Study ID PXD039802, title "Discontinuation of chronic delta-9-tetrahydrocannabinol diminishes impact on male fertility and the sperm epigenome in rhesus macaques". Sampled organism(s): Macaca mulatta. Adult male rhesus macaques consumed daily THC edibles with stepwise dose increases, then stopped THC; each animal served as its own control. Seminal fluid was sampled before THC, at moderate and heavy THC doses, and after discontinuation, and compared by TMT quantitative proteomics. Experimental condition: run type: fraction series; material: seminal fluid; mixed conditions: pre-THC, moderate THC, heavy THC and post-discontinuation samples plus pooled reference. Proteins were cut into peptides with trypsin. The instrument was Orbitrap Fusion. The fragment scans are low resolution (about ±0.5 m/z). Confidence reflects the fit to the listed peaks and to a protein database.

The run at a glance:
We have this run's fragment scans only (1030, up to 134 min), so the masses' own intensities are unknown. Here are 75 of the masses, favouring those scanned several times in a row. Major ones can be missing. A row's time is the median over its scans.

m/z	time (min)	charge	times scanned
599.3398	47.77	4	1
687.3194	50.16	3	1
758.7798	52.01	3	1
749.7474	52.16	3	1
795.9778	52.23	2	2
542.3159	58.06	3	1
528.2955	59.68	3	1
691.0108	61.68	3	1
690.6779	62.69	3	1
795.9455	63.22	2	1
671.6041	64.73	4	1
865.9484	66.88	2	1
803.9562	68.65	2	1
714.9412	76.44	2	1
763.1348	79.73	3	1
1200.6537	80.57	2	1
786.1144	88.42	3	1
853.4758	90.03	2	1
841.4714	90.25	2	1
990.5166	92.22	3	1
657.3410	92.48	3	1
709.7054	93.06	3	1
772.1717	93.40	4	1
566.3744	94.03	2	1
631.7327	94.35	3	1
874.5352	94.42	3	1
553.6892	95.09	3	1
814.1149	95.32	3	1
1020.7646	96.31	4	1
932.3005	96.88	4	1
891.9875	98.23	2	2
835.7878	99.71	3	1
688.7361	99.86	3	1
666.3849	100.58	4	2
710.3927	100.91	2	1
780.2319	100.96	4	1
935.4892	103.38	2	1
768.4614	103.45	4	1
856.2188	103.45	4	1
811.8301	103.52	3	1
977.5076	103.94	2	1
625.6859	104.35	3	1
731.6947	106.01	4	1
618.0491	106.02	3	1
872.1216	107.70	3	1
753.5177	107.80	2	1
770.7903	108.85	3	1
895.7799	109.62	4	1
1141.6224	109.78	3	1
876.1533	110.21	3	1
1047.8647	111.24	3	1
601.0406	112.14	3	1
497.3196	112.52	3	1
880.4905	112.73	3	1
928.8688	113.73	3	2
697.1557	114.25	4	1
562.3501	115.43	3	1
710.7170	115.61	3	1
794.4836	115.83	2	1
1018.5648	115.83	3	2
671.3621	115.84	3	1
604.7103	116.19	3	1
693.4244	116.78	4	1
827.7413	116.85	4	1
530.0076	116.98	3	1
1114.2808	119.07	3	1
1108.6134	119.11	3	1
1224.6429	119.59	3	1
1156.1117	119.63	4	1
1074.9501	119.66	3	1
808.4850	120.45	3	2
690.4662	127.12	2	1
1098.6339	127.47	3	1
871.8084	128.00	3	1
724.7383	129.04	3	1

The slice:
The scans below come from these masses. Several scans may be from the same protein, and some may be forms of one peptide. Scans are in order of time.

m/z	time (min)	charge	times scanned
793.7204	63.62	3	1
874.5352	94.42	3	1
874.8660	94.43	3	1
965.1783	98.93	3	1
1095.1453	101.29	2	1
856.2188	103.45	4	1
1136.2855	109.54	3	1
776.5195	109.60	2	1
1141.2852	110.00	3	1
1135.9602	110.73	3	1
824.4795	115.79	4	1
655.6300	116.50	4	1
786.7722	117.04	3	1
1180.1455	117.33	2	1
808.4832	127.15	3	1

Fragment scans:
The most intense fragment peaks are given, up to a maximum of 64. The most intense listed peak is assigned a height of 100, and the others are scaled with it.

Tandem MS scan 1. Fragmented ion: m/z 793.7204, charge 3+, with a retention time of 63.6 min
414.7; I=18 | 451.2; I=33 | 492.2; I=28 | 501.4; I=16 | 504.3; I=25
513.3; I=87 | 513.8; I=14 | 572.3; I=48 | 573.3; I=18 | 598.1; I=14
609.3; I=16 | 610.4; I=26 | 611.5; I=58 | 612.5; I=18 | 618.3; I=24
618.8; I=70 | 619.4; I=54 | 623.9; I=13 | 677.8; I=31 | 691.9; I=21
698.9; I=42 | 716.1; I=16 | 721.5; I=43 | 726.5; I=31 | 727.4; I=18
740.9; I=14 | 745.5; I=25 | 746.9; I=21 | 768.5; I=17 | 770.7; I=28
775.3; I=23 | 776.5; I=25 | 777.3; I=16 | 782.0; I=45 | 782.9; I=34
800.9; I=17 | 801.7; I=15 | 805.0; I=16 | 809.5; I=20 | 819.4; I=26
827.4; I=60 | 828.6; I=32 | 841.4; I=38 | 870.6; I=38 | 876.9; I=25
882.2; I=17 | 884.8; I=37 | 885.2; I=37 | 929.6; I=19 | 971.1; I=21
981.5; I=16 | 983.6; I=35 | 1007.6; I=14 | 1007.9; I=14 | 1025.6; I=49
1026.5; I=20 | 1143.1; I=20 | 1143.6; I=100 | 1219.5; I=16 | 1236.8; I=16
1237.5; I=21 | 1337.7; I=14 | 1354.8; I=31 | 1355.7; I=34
Potential peptides:
1. [+304.2071]-LQC[+57.0215]YNC[+57.0215]PNPTTDC[+57.0215]K[+304.2071] - 99%
From: CD59 glycoprotein (C14H11orf91, A0A5F8AJX4)
Matched peaks: [(451.2, "y1"), (611.5, "y2"), (726.5, "y3"), (1025.6, "y6"), (513.3, "y6^2"), (1236.8, "y8"), (618.8, "y8^2"), (698.9, "y9^2"), (981.5, "y13^2"), (983.6, "b5"), (1143.6, "b6"), (1354.8, "b8"), (677.8, "b8^2"), (884.8, "b12^2"), (809.5, "y4-H2O"), (1007.6, "y6-H2O"), (746.9, "y10-H2O^2"), (827.4, "y4 or b11^2"), (612.5, "y2+i"), (727.4, "y3+i"), (1026.5, "y6+i")]

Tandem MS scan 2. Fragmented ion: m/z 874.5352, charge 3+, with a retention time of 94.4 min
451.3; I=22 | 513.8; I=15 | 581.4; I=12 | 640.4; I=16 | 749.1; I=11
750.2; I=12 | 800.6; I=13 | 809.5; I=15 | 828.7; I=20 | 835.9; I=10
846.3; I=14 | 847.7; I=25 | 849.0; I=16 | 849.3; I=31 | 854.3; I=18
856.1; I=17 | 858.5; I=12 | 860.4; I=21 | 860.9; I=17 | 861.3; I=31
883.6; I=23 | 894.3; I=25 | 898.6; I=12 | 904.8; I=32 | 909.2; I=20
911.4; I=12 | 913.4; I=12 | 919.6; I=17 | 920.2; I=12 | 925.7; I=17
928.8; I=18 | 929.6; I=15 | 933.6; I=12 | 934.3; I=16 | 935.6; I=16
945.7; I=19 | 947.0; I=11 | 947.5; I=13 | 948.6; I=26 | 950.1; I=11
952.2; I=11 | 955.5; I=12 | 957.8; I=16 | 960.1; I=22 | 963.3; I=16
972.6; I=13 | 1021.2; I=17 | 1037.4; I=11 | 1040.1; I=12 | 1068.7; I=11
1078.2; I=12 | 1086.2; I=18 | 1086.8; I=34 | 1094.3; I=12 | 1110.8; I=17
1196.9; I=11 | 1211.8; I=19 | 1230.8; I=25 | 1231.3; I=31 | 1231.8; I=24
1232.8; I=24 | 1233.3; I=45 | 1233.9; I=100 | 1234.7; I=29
Potential peptides:
1. [+304.2071]-YLGPQYVTAITNLK[+304.2071]K[+304.2071] - 70%
From: Lactotransferrin (LTF, F7BYZ5), if the peptide is right
Matched peaks: [(451.3, "y1"), (883.6, "y2"), (1110.8, "y4"), (1211.8, "y5"), (749.1, "y8^2"), (1021.2, "y13^2"), (581.4, "b2"), (1086.2, "b14^2"), (861.3, "b13-H2O^2")]

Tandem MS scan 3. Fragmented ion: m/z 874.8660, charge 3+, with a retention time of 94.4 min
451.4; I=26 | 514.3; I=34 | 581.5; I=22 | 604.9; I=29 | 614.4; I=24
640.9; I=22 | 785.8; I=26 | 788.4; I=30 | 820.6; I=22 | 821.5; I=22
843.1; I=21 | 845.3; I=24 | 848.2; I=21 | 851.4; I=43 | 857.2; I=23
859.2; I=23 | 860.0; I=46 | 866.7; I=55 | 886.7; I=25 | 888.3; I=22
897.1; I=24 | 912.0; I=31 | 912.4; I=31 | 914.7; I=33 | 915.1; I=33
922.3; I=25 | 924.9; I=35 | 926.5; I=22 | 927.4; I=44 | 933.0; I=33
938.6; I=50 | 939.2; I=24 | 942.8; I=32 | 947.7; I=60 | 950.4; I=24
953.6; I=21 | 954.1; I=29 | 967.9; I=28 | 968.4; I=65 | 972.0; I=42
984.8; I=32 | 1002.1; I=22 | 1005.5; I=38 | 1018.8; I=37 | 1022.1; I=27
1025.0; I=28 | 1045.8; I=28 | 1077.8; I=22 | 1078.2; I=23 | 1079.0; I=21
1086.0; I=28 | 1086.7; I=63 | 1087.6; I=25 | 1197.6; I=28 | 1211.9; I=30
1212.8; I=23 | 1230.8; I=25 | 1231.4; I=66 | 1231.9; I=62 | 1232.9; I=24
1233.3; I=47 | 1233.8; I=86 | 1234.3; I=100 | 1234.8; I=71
Potential peptides: no reliable match

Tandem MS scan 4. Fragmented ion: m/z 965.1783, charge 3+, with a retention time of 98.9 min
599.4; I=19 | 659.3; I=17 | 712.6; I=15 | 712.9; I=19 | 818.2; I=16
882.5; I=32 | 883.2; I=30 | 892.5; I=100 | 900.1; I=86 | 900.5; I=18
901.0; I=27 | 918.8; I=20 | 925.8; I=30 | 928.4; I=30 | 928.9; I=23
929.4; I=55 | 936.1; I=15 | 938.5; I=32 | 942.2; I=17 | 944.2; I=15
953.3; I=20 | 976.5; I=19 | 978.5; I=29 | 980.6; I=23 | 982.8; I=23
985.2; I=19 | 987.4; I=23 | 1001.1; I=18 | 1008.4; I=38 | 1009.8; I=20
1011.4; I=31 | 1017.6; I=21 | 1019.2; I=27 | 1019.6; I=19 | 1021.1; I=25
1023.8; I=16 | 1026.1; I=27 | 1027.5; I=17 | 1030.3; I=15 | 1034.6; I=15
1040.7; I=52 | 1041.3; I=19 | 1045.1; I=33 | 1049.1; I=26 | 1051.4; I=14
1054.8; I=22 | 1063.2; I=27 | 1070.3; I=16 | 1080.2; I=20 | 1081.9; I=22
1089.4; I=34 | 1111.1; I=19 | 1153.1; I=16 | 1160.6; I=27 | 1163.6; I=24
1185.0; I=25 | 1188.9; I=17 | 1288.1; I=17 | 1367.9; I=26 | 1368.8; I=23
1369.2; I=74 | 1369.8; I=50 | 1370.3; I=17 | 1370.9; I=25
Potential peptides:
1. [+304.2071]-FFLASC[+57.0215]VPGADK[+304.2071]GQFPNLC[+57.0215]R picked at isotope +1 - 25%
From: Lactotransferrin (LTF, F7BYZ5), if the peptide is right
Matched peaks: [(659.3, "y5"), (882.5, "y13^2"), (599.4, "b2"), (712.6, "b3 or y9^2")]

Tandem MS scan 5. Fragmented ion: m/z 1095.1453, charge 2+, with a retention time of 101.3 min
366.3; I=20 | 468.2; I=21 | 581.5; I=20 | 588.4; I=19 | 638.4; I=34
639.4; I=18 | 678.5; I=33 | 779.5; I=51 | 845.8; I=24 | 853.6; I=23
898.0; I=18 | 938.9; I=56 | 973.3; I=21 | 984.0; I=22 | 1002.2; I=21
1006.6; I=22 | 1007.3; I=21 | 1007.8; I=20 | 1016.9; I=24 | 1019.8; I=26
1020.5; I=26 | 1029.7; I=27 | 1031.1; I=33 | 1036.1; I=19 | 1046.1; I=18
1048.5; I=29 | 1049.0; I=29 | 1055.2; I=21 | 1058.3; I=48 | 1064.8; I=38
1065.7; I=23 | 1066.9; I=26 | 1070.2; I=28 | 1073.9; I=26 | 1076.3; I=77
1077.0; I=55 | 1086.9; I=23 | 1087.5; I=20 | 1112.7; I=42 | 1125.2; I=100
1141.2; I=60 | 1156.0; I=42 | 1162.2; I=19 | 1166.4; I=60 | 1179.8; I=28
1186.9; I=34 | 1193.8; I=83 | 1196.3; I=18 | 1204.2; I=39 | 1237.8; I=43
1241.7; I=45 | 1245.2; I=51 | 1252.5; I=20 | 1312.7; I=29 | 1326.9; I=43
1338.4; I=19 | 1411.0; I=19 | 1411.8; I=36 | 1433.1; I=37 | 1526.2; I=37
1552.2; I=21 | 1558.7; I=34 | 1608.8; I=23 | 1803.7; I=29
Potential peptides:
1. [+304.2071]-YLGPQYVTAITNLK[+304.2071] - 98%
From: Lactotransferrin (LTF, F7BYZ5)
Matched peaks: [(678.5, "y3"), (779.5, "y4"), (1064.8, "y7"), (1326.9, "y9"), (1552.2, "y11"), (468.2, "b1"), (581.5, "b2"), (638.4, "b3"), (1411.0, "b10"), (1608.8, "y12 or b12-NH3"), (639.4, "b3+i"), (1065.7, "y7+i")]

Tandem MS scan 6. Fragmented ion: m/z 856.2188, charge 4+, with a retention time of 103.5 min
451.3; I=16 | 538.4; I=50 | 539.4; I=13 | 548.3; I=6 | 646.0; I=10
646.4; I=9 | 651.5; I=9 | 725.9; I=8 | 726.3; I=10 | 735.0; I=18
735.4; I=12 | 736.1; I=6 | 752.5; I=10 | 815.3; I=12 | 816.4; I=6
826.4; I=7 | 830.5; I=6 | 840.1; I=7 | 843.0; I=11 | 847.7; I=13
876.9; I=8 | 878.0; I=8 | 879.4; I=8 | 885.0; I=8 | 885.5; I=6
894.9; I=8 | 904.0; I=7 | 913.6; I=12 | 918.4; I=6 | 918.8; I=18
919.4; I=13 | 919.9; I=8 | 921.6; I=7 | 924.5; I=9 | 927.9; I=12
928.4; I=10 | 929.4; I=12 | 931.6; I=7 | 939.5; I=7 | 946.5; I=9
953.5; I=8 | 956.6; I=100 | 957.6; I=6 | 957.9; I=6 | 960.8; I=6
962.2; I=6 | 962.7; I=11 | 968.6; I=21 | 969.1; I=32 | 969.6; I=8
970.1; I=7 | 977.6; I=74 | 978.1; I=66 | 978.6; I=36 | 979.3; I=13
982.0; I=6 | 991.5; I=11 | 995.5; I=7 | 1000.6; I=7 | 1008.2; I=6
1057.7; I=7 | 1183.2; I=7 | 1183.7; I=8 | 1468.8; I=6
Potential peptides:
1. [+304.2071]-K[+304.2071]AFC[+57.0215]SFQIYTVPWQGTM[+15.9949]TLSK[+304.2071] - 90%
From: Cystatin-C (CST3, O19092)
Matched peaks: [(451.3, "y1"), (538.4, "y2"), (651.5, "y3"), (752.5, "y4"), (1000.6, "y6"), (1057.7, "y7"), (1468.8, "y10"), (735.0, "y10^2"), (927.9, "b10^2"), (977.6, "b11^2"), (1183.2, "b14^2"), (725.9, "y10-H2O^2"), (968.6, "b11-H2O^2"), (539.4, "y2+i")]

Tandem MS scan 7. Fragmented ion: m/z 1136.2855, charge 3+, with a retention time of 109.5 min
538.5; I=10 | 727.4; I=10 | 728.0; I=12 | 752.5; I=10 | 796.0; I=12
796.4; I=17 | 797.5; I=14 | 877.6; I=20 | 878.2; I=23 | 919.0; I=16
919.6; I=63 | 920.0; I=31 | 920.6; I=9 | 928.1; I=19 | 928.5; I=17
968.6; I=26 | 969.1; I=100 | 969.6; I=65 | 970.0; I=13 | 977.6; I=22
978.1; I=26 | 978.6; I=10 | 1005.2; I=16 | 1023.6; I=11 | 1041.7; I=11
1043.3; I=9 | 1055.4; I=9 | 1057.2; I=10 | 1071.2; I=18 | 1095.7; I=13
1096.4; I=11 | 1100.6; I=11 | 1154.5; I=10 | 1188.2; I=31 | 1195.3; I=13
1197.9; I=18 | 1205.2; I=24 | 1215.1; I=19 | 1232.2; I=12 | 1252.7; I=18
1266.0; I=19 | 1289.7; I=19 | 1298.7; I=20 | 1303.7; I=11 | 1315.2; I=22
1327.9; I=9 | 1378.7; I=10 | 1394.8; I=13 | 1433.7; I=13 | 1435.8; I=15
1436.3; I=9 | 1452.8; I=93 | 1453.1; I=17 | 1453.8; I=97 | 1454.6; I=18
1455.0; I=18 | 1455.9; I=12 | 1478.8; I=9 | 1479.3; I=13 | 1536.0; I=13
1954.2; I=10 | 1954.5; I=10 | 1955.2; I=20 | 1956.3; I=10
Against scan 6, this peptide measures about 15.01 Da lighter. Recurring here: that scan's b10^2, b11^2, y2 and y4. Shifted by that mass, divided by the ion's charge: scan 6's y10 to 1453.8, y10^2 to 727.4.
Potential peptides:
1. [+304.2071]-K[+304.2071]AFC[+57.0215]SFQIYTVPWQ[+0.9840]GTMTLSK[+304.2071] - 70%
2. [+304.2071]-K[+304.2071]AFC[+57.0215]SFQ[+0.9840]IYTVPWQGTMTLSK[+304.2071] - 10%
Same sequence; the site is what is uncertain.
From: Cystatin-C (CST3, O19092), if the peptide is right
Matched peaks for the leading candidate: [(538.5, "y2"), (752.5, "y4"), (1041.7, "y7"), (1453.8, "y10"), (727.4, "y10^2"), (796.0, "b8^2"), (877.6, "b9^2"), (928.1, "b10^2"), (1954.2, "b11"), (977.6, "b11^2"), (1378.7, "b18^2"), (1478.8, "b20^2"), (1023.6, "y7-H2O"), (919.0, "b10-H2O^2"), (968.6, "b11-H2O^2")]

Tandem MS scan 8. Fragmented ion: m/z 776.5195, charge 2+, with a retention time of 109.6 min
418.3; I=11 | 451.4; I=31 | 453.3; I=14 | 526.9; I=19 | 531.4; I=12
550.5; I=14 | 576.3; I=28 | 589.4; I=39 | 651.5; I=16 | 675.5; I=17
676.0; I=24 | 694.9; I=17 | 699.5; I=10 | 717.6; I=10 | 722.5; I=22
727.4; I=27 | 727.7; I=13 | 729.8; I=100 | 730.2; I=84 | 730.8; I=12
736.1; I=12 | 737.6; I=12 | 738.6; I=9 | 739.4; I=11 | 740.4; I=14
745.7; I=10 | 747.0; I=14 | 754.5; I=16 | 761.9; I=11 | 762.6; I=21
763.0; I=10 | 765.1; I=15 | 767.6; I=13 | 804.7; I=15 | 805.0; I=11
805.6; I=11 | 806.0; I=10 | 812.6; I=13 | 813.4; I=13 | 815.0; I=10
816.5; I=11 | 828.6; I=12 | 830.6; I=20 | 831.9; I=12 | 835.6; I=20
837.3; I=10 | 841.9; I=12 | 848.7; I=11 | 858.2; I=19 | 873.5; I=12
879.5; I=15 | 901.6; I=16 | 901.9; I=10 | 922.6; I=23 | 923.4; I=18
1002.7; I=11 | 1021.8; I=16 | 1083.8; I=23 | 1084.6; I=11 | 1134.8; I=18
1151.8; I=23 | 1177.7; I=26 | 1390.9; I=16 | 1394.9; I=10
Potential peptides:
1. [+304.2071]-LLSVLATVK[+304.2071] - 99%
From: Glycosaminoglycan xylosylkinase (FAM20B, H9G2M7)
Matched peaks: [(451.4, "y1"), (550.5, "y2"), (651.5, "y3"), (722.5, "y4"), (835.6, "y5"), (1021.8, "y7"), (1134.8, "y8"), (418.3, "b1"), (531.4, "b2"), (717.6, "b4"), (830.6, "b5"), (901.6, "b6"), (1002.7, "b7"), (699.5, "b4-H2O"), (812.6, "b5-H2O"), (1083.8, "b8-H2O"), (767.6, "parent-H2O^2"), (1084.6, "b8-H2O+i")]

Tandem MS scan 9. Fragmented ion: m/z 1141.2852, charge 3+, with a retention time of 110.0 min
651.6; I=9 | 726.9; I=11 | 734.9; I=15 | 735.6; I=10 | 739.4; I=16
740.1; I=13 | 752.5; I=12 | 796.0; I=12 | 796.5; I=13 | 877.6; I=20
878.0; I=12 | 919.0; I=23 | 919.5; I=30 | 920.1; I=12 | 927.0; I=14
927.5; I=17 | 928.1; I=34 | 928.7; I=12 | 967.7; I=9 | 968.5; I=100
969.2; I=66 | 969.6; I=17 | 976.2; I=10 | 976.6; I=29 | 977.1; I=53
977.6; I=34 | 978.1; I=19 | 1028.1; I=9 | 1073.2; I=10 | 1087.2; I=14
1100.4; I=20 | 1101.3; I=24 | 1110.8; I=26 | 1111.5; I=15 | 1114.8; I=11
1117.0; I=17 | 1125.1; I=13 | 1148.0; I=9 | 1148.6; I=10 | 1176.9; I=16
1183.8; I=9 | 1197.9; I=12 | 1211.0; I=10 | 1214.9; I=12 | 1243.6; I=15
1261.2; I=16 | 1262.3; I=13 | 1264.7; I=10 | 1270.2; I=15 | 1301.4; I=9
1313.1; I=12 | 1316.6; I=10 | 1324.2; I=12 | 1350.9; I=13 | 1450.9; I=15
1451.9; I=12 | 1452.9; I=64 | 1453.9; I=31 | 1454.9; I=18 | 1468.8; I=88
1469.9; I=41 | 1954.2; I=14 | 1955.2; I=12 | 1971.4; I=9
The same neutral mass as scan 6, in a different charge state, but 7 min later. The peaks in common include that scan's b10^2, b11^2, y3, y4, y10 and y10^2.
Potential peptides:
1. [+304.2071]-K[+304.2071]AFC[+57.0215]SFQIYTVPWQGTM[+15.9949]TLSK[+304.2071] - 90%
From: Cystatin-C (CST3, O19092)
Matched peaks: [(651.6, "y3"), (752.5, "y4"), (1468.8, "y10"), (734.9, "y10^2"), (739.4, "b7^2"), (796.0, "b8^2"), (877.6, "b9^2"), (928.1, "b10^2"), (1954.2, "b11"), (977.6, "b11^2"), (919.0, "b10-H2O^2"), (968.5, "b11-H2O^2"), (927.5, "a3"), (1110.8, "y16^2 or b13-NH3^2"), (1469.9, "y10+i"), (1955.2, "b11+i")]

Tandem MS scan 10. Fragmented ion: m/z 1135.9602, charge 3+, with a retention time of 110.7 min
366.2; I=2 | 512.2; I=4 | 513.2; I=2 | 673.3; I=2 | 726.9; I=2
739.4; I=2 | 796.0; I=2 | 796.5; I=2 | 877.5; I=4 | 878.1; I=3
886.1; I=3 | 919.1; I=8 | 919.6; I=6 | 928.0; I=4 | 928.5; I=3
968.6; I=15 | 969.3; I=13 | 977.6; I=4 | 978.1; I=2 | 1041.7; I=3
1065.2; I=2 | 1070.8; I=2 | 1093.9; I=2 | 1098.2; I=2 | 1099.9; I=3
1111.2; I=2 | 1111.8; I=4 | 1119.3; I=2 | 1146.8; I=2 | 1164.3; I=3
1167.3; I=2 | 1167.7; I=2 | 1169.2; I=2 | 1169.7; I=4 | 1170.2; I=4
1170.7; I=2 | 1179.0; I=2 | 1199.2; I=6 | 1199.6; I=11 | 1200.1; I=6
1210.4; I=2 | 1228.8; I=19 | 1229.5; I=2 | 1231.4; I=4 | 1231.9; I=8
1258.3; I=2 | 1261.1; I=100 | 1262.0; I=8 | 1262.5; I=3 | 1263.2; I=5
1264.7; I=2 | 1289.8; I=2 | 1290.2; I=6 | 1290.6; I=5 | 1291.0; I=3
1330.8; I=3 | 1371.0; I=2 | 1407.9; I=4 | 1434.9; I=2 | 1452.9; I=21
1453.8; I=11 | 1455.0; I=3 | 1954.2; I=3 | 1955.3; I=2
Compared with scan 9, this peptide measures about 15.98 Da lighter. Recurring here: scan 9's b8^2, b9^2, b10^2, b11 and b11^2. Shifted by that mass, divided by the ion's charge: that scan's y10 to 1452.9, y10^2 to 726.9.
Potential peptides:
1. [+304.2071]-K[+304.2071]AFC[+57.0215]SFQIYTVPWQGTMTLSK[+304.2071] - 90%
From: Cystatin-C (CST3, O19092)
Matched peaks: [(1041.7, "y7"), (1169.7, "y8"), (1452.9, "y10"), (726.9, "y10^2"), (796.0, "b8^2"), (877.5, "b9^2"), (928.0, "b10^2"), (1954.2, "b11"), (977.6, "b11^2"), (1262.5, "b16^2"), (1290.6, "y19-H2O^2"), (919.1, "b10-H2O^2"), (968.6, "b11-H2O^2"), (1453.8, "y10+i"), (1955.3, "b11+i")]

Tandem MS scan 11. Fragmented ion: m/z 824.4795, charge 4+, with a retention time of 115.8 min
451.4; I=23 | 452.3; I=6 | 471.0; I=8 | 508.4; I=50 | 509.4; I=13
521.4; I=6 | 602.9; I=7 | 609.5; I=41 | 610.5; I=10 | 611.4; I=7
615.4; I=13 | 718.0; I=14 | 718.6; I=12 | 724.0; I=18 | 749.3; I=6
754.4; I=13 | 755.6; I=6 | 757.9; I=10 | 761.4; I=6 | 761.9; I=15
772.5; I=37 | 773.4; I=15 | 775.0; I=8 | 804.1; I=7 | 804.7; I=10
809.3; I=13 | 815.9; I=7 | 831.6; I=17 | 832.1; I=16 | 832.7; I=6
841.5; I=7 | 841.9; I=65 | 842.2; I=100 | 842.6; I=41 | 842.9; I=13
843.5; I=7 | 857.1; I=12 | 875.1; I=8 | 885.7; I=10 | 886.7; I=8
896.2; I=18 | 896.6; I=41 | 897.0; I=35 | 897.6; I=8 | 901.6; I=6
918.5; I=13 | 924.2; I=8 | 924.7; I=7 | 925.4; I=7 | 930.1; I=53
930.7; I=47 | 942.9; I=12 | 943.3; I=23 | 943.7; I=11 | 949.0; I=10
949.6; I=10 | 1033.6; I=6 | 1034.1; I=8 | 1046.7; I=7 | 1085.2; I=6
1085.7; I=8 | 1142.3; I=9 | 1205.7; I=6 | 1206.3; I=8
Potential peptides: no reliable match

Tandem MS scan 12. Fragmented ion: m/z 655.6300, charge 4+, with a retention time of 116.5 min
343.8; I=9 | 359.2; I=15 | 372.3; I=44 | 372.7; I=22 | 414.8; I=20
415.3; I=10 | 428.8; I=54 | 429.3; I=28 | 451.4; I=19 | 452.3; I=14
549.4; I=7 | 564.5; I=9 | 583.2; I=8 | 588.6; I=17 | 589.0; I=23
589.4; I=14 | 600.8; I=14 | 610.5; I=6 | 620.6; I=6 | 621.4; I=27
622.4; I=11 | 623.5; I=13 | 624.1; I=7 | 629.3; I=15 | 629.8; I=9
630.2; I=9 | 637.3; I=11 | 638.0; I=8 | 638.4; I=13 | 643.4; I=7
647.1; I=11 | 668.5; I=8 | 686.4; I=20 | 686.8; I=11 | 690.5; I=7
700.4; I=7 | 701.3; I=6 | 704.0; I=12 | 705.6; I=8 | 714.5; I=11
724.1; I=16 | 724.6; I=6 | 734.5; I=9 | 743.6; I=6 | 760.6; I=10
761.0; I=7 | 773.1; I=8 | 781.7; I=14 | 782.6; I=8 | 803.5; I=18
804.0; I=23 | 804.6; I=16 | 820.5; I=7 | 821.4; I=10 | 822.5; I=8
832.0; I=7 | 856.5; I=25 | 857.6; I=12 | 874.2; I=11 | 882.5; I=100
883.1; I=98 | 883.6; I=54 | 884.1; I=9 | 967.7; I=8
Potential peptides:
1. [+304.2071]-FPHGIPFLADYVHSLGLK[+304.2071] - 99%
From: Alpha-galactosidase (EGK_03105, G7N431)
Matched peaks: [(451.4, "y1"), (564.5, "y2"), (621.4, "y3"), (734.5, "y4"), (821.4, "y5"), (704.0, "y10^2"), (760.6, "y11^2"), (882.5, "y13^2"), (967.7, "y15^2"), (549.4, "b2"), (686.4, "b3"), (343.8, "b3^2"), (372.3, "b4^2"), (856.5, "b5"), (428.8, "b5^2"), (643.4, "b9^2"), (700.4, "b10^2"), (803.5, "y5-H2O"), (622.4, "y3+i"), (857.6, "b5+i")]

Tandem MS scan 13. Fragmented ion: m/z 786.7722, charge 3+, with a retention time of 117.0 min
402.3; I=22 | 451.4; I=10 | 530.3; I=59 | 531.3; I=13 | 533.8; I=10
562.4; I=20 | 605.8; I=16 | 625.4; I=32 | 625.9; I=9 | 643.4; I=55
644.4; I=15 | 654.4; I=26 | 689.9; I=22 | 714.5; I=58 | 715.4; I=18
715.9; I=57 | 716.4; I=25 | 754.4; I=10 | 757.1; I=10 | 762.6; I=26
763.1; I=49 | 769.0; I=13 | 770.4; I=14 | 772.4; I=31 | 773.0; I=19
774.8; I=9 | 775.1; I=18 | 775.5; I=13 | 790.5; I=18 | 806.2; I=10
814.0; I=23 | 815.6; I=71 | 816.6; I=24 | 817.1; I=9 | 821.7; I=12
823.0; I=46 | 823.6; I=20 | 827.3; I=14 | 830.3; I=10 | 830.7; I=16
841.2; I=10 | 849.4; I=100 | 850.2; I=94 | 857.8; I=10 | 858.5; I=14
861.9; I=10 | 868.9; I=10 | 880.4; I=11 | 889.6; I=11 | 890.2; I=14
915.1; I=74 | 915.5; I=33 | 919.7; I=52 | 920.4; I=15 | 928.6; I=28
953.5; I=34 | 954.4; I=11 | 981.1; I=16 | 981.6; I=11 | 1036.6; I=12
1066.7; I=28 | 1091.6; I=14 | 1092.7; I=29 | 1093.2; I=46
Potential peptides:
1. [+304.2071]-IDSGLYLGSGYLTAIQNLR - 99%
From: Lactotransferrin (LTF, F7BYZ5)
Matched peaks: [(402.3, "y3"), (530.3, "y4"), (643.4, "y5"), (714.5, "y6"), (815.6, "y7"), (928.6, "y8"), (1091.6, "y9"), (790.5, "b5"), (953.5, "b6"), (1066.7, "b7"), (605.8, "b9^2"), (715.9, "b11^2"), (772.4, "b12^2"), (823.0, "b13^2"), (858.5, "b14^2"), (915.1, "b15^2"), (1092.7, "b18^2"), (849.4, "b14-H2O^2"), (625.4, "y5-H2O or b10-H2O^2"), (531.3, "y4+i"), (644.4, "y5+i"), (715.4, "y6+i"), (816.6, "y7+i"), (954.4, "b6+i")]

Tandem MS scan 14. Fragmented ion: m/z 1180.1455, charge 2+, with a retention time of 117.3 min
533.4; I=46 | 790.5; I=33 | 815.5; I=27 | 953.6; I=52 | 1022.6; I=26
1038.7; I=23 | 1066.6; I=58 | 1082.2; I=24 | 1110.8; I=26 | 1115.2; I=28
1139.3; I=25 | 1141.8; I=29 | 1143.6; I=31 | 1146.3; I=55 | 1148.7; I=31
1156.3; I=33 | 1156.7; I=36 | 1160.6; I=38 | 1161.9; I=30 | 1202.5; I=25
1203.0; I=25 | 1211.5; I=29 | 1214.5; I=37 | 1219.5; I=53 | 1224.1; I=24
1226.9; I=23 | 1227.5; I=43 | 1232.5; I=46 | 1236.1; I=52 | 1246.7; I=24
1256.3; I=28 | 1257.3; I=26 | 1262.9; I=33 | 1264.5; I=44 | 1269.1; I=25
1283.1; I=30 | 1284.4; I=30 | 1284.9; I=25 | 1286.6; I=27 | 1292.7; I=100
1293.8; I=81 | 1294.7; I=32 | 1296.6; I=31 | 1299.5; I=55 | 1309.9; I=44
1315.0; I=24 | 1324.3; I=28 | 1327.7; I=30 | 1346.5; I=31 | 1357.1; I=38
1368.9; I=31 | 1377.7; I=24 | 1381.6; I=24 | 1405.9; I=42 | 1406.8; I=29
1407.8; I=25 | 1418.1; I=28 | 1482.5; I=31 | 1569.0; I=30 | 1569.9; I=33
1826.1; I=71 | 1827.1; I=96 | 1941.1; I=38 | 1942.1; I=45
Potential peptides: no confident match

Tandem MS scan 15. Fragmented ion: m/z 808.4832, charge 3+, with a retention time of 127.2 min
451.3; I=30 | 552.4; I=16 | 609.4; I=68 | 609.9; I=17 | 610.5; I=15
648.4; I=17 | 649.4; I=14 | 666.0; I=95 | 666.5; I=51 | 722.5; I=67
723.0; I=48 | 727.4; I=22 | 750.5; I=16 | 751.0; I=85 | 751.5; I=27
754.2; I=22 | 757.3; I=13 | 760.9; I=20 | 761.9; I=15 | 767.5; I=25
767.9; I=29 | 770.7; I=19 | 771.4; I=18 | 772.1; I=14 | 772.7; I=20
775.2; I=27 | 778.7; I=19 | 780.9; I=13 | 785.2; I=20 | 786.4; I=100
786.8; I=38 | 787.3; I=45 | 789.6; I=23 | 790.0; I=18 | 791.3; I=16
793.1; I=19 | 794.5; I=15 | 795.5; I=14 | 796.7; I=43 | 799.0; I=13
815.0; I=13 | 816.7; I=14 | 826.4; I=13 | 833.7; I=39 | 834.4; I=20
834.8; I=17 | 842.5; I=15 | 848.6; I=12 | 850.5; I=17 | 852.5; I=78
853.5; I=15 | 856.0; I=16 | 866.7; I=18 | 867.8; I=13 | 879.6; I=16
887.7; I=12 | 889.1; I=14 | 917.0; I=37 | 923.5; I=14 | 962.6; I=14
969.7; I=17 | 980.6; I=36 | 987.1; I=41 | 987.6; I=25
Potential peptides:
1. [+304.2071]-EK[+304.2071]ARNVHQSNSLK[+304.2071] - 40%
From: BTB domain containing 10 (BTBD10, A0A1D5R655), if the peptide is right
Matched peaks: [(451.3, "y1"), (852.5, "y5"), (980.6, "y6"), (666.0, "y9^2"), (866.7, "b2"), (722.5, "b7^2"), (786.4, "b8^2"), (987.1, "b12^2"), (853.5, "y5+i"), (867.8, "b2+i")]

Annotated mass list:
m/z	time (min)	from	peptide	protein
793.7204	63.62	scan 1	[+304.2071]-LQC[+57.0215]YNC[+57.0215]PNPTTDC[+57.0215]K[+304.2071]	C14H11orf91
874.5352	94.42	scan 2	[+304.2071]-YLGPQYVTAITNLK[+304.2071]K[+304.2071] (uncertain)	LTF, if the peptide is right
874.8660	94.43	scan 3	unknown	-
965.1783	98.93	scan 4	[+304.2071]-FFLASC[+57.0215]VPGADK[+304.2071]GQFPNLC[+57.0215]R picked at isotope +1 (only a guess)	LTF, if the peptide is right
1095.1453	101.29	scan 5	[+304.2071]-YLGPQYVTAITNLK[+304.2071]	LTF
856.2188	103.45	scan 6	[+304.2071]-K[+304.2071]AFC[+57.0215]SFQIYTVPWQGTM[+15.9949]TLSK[+304.2071]	CST3
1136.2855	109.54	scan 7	[+304.2071]-K[+304.2071]AFC[+57.0215]SFQIYTVPWQ[+0.9840]GTMTLSK[+304.2071] (uncertain)	CST3, if the peptide is right
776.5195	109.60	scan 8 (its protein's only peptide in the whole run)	[+304.2071]-LLSVLATVK[+304.2071]	FAM20B (rests on one peptide)
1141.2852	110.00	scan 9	[+304.2071]-K[+304.2071]AFC[+57.0215]SFQIYTVPWQGTM[+15.9949]TLSK[+304.2071]	CST3
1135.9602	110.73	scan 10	[+304.2071]-K[+304.2071]AFC[+57.0215]SFQIYTVPWQGTMTLSK[+304.2071]	CST3
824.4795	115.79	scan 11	unknown	-
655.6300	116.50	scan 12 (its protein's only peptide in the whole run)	[+304.2071]-FPHGIPFLADYVHSLGLK[+304.2071]	Alpha-galactosidase (G7N431) (rests on one peptide)
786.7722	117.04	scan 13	[+304.2071]-IDSGLYLGSGYLTAIQNLR	LTF
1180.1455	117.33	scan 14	unknown	-
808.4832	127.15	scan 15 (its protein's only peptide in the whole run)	[+304.2071]-EK[+304.2071]ARNVHQSNSLK[+304.2071] (only a guess)	BTBD10, if the peptide is right (rests on one peptide)

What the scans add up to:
- Scans 5 and 13: 2 peptides of Lactotransferrin (LTF, F7BYZ5). These scans cover residues 370-388 and 718-731 of its 747 residues. Scans 2 and 4 may belong here too.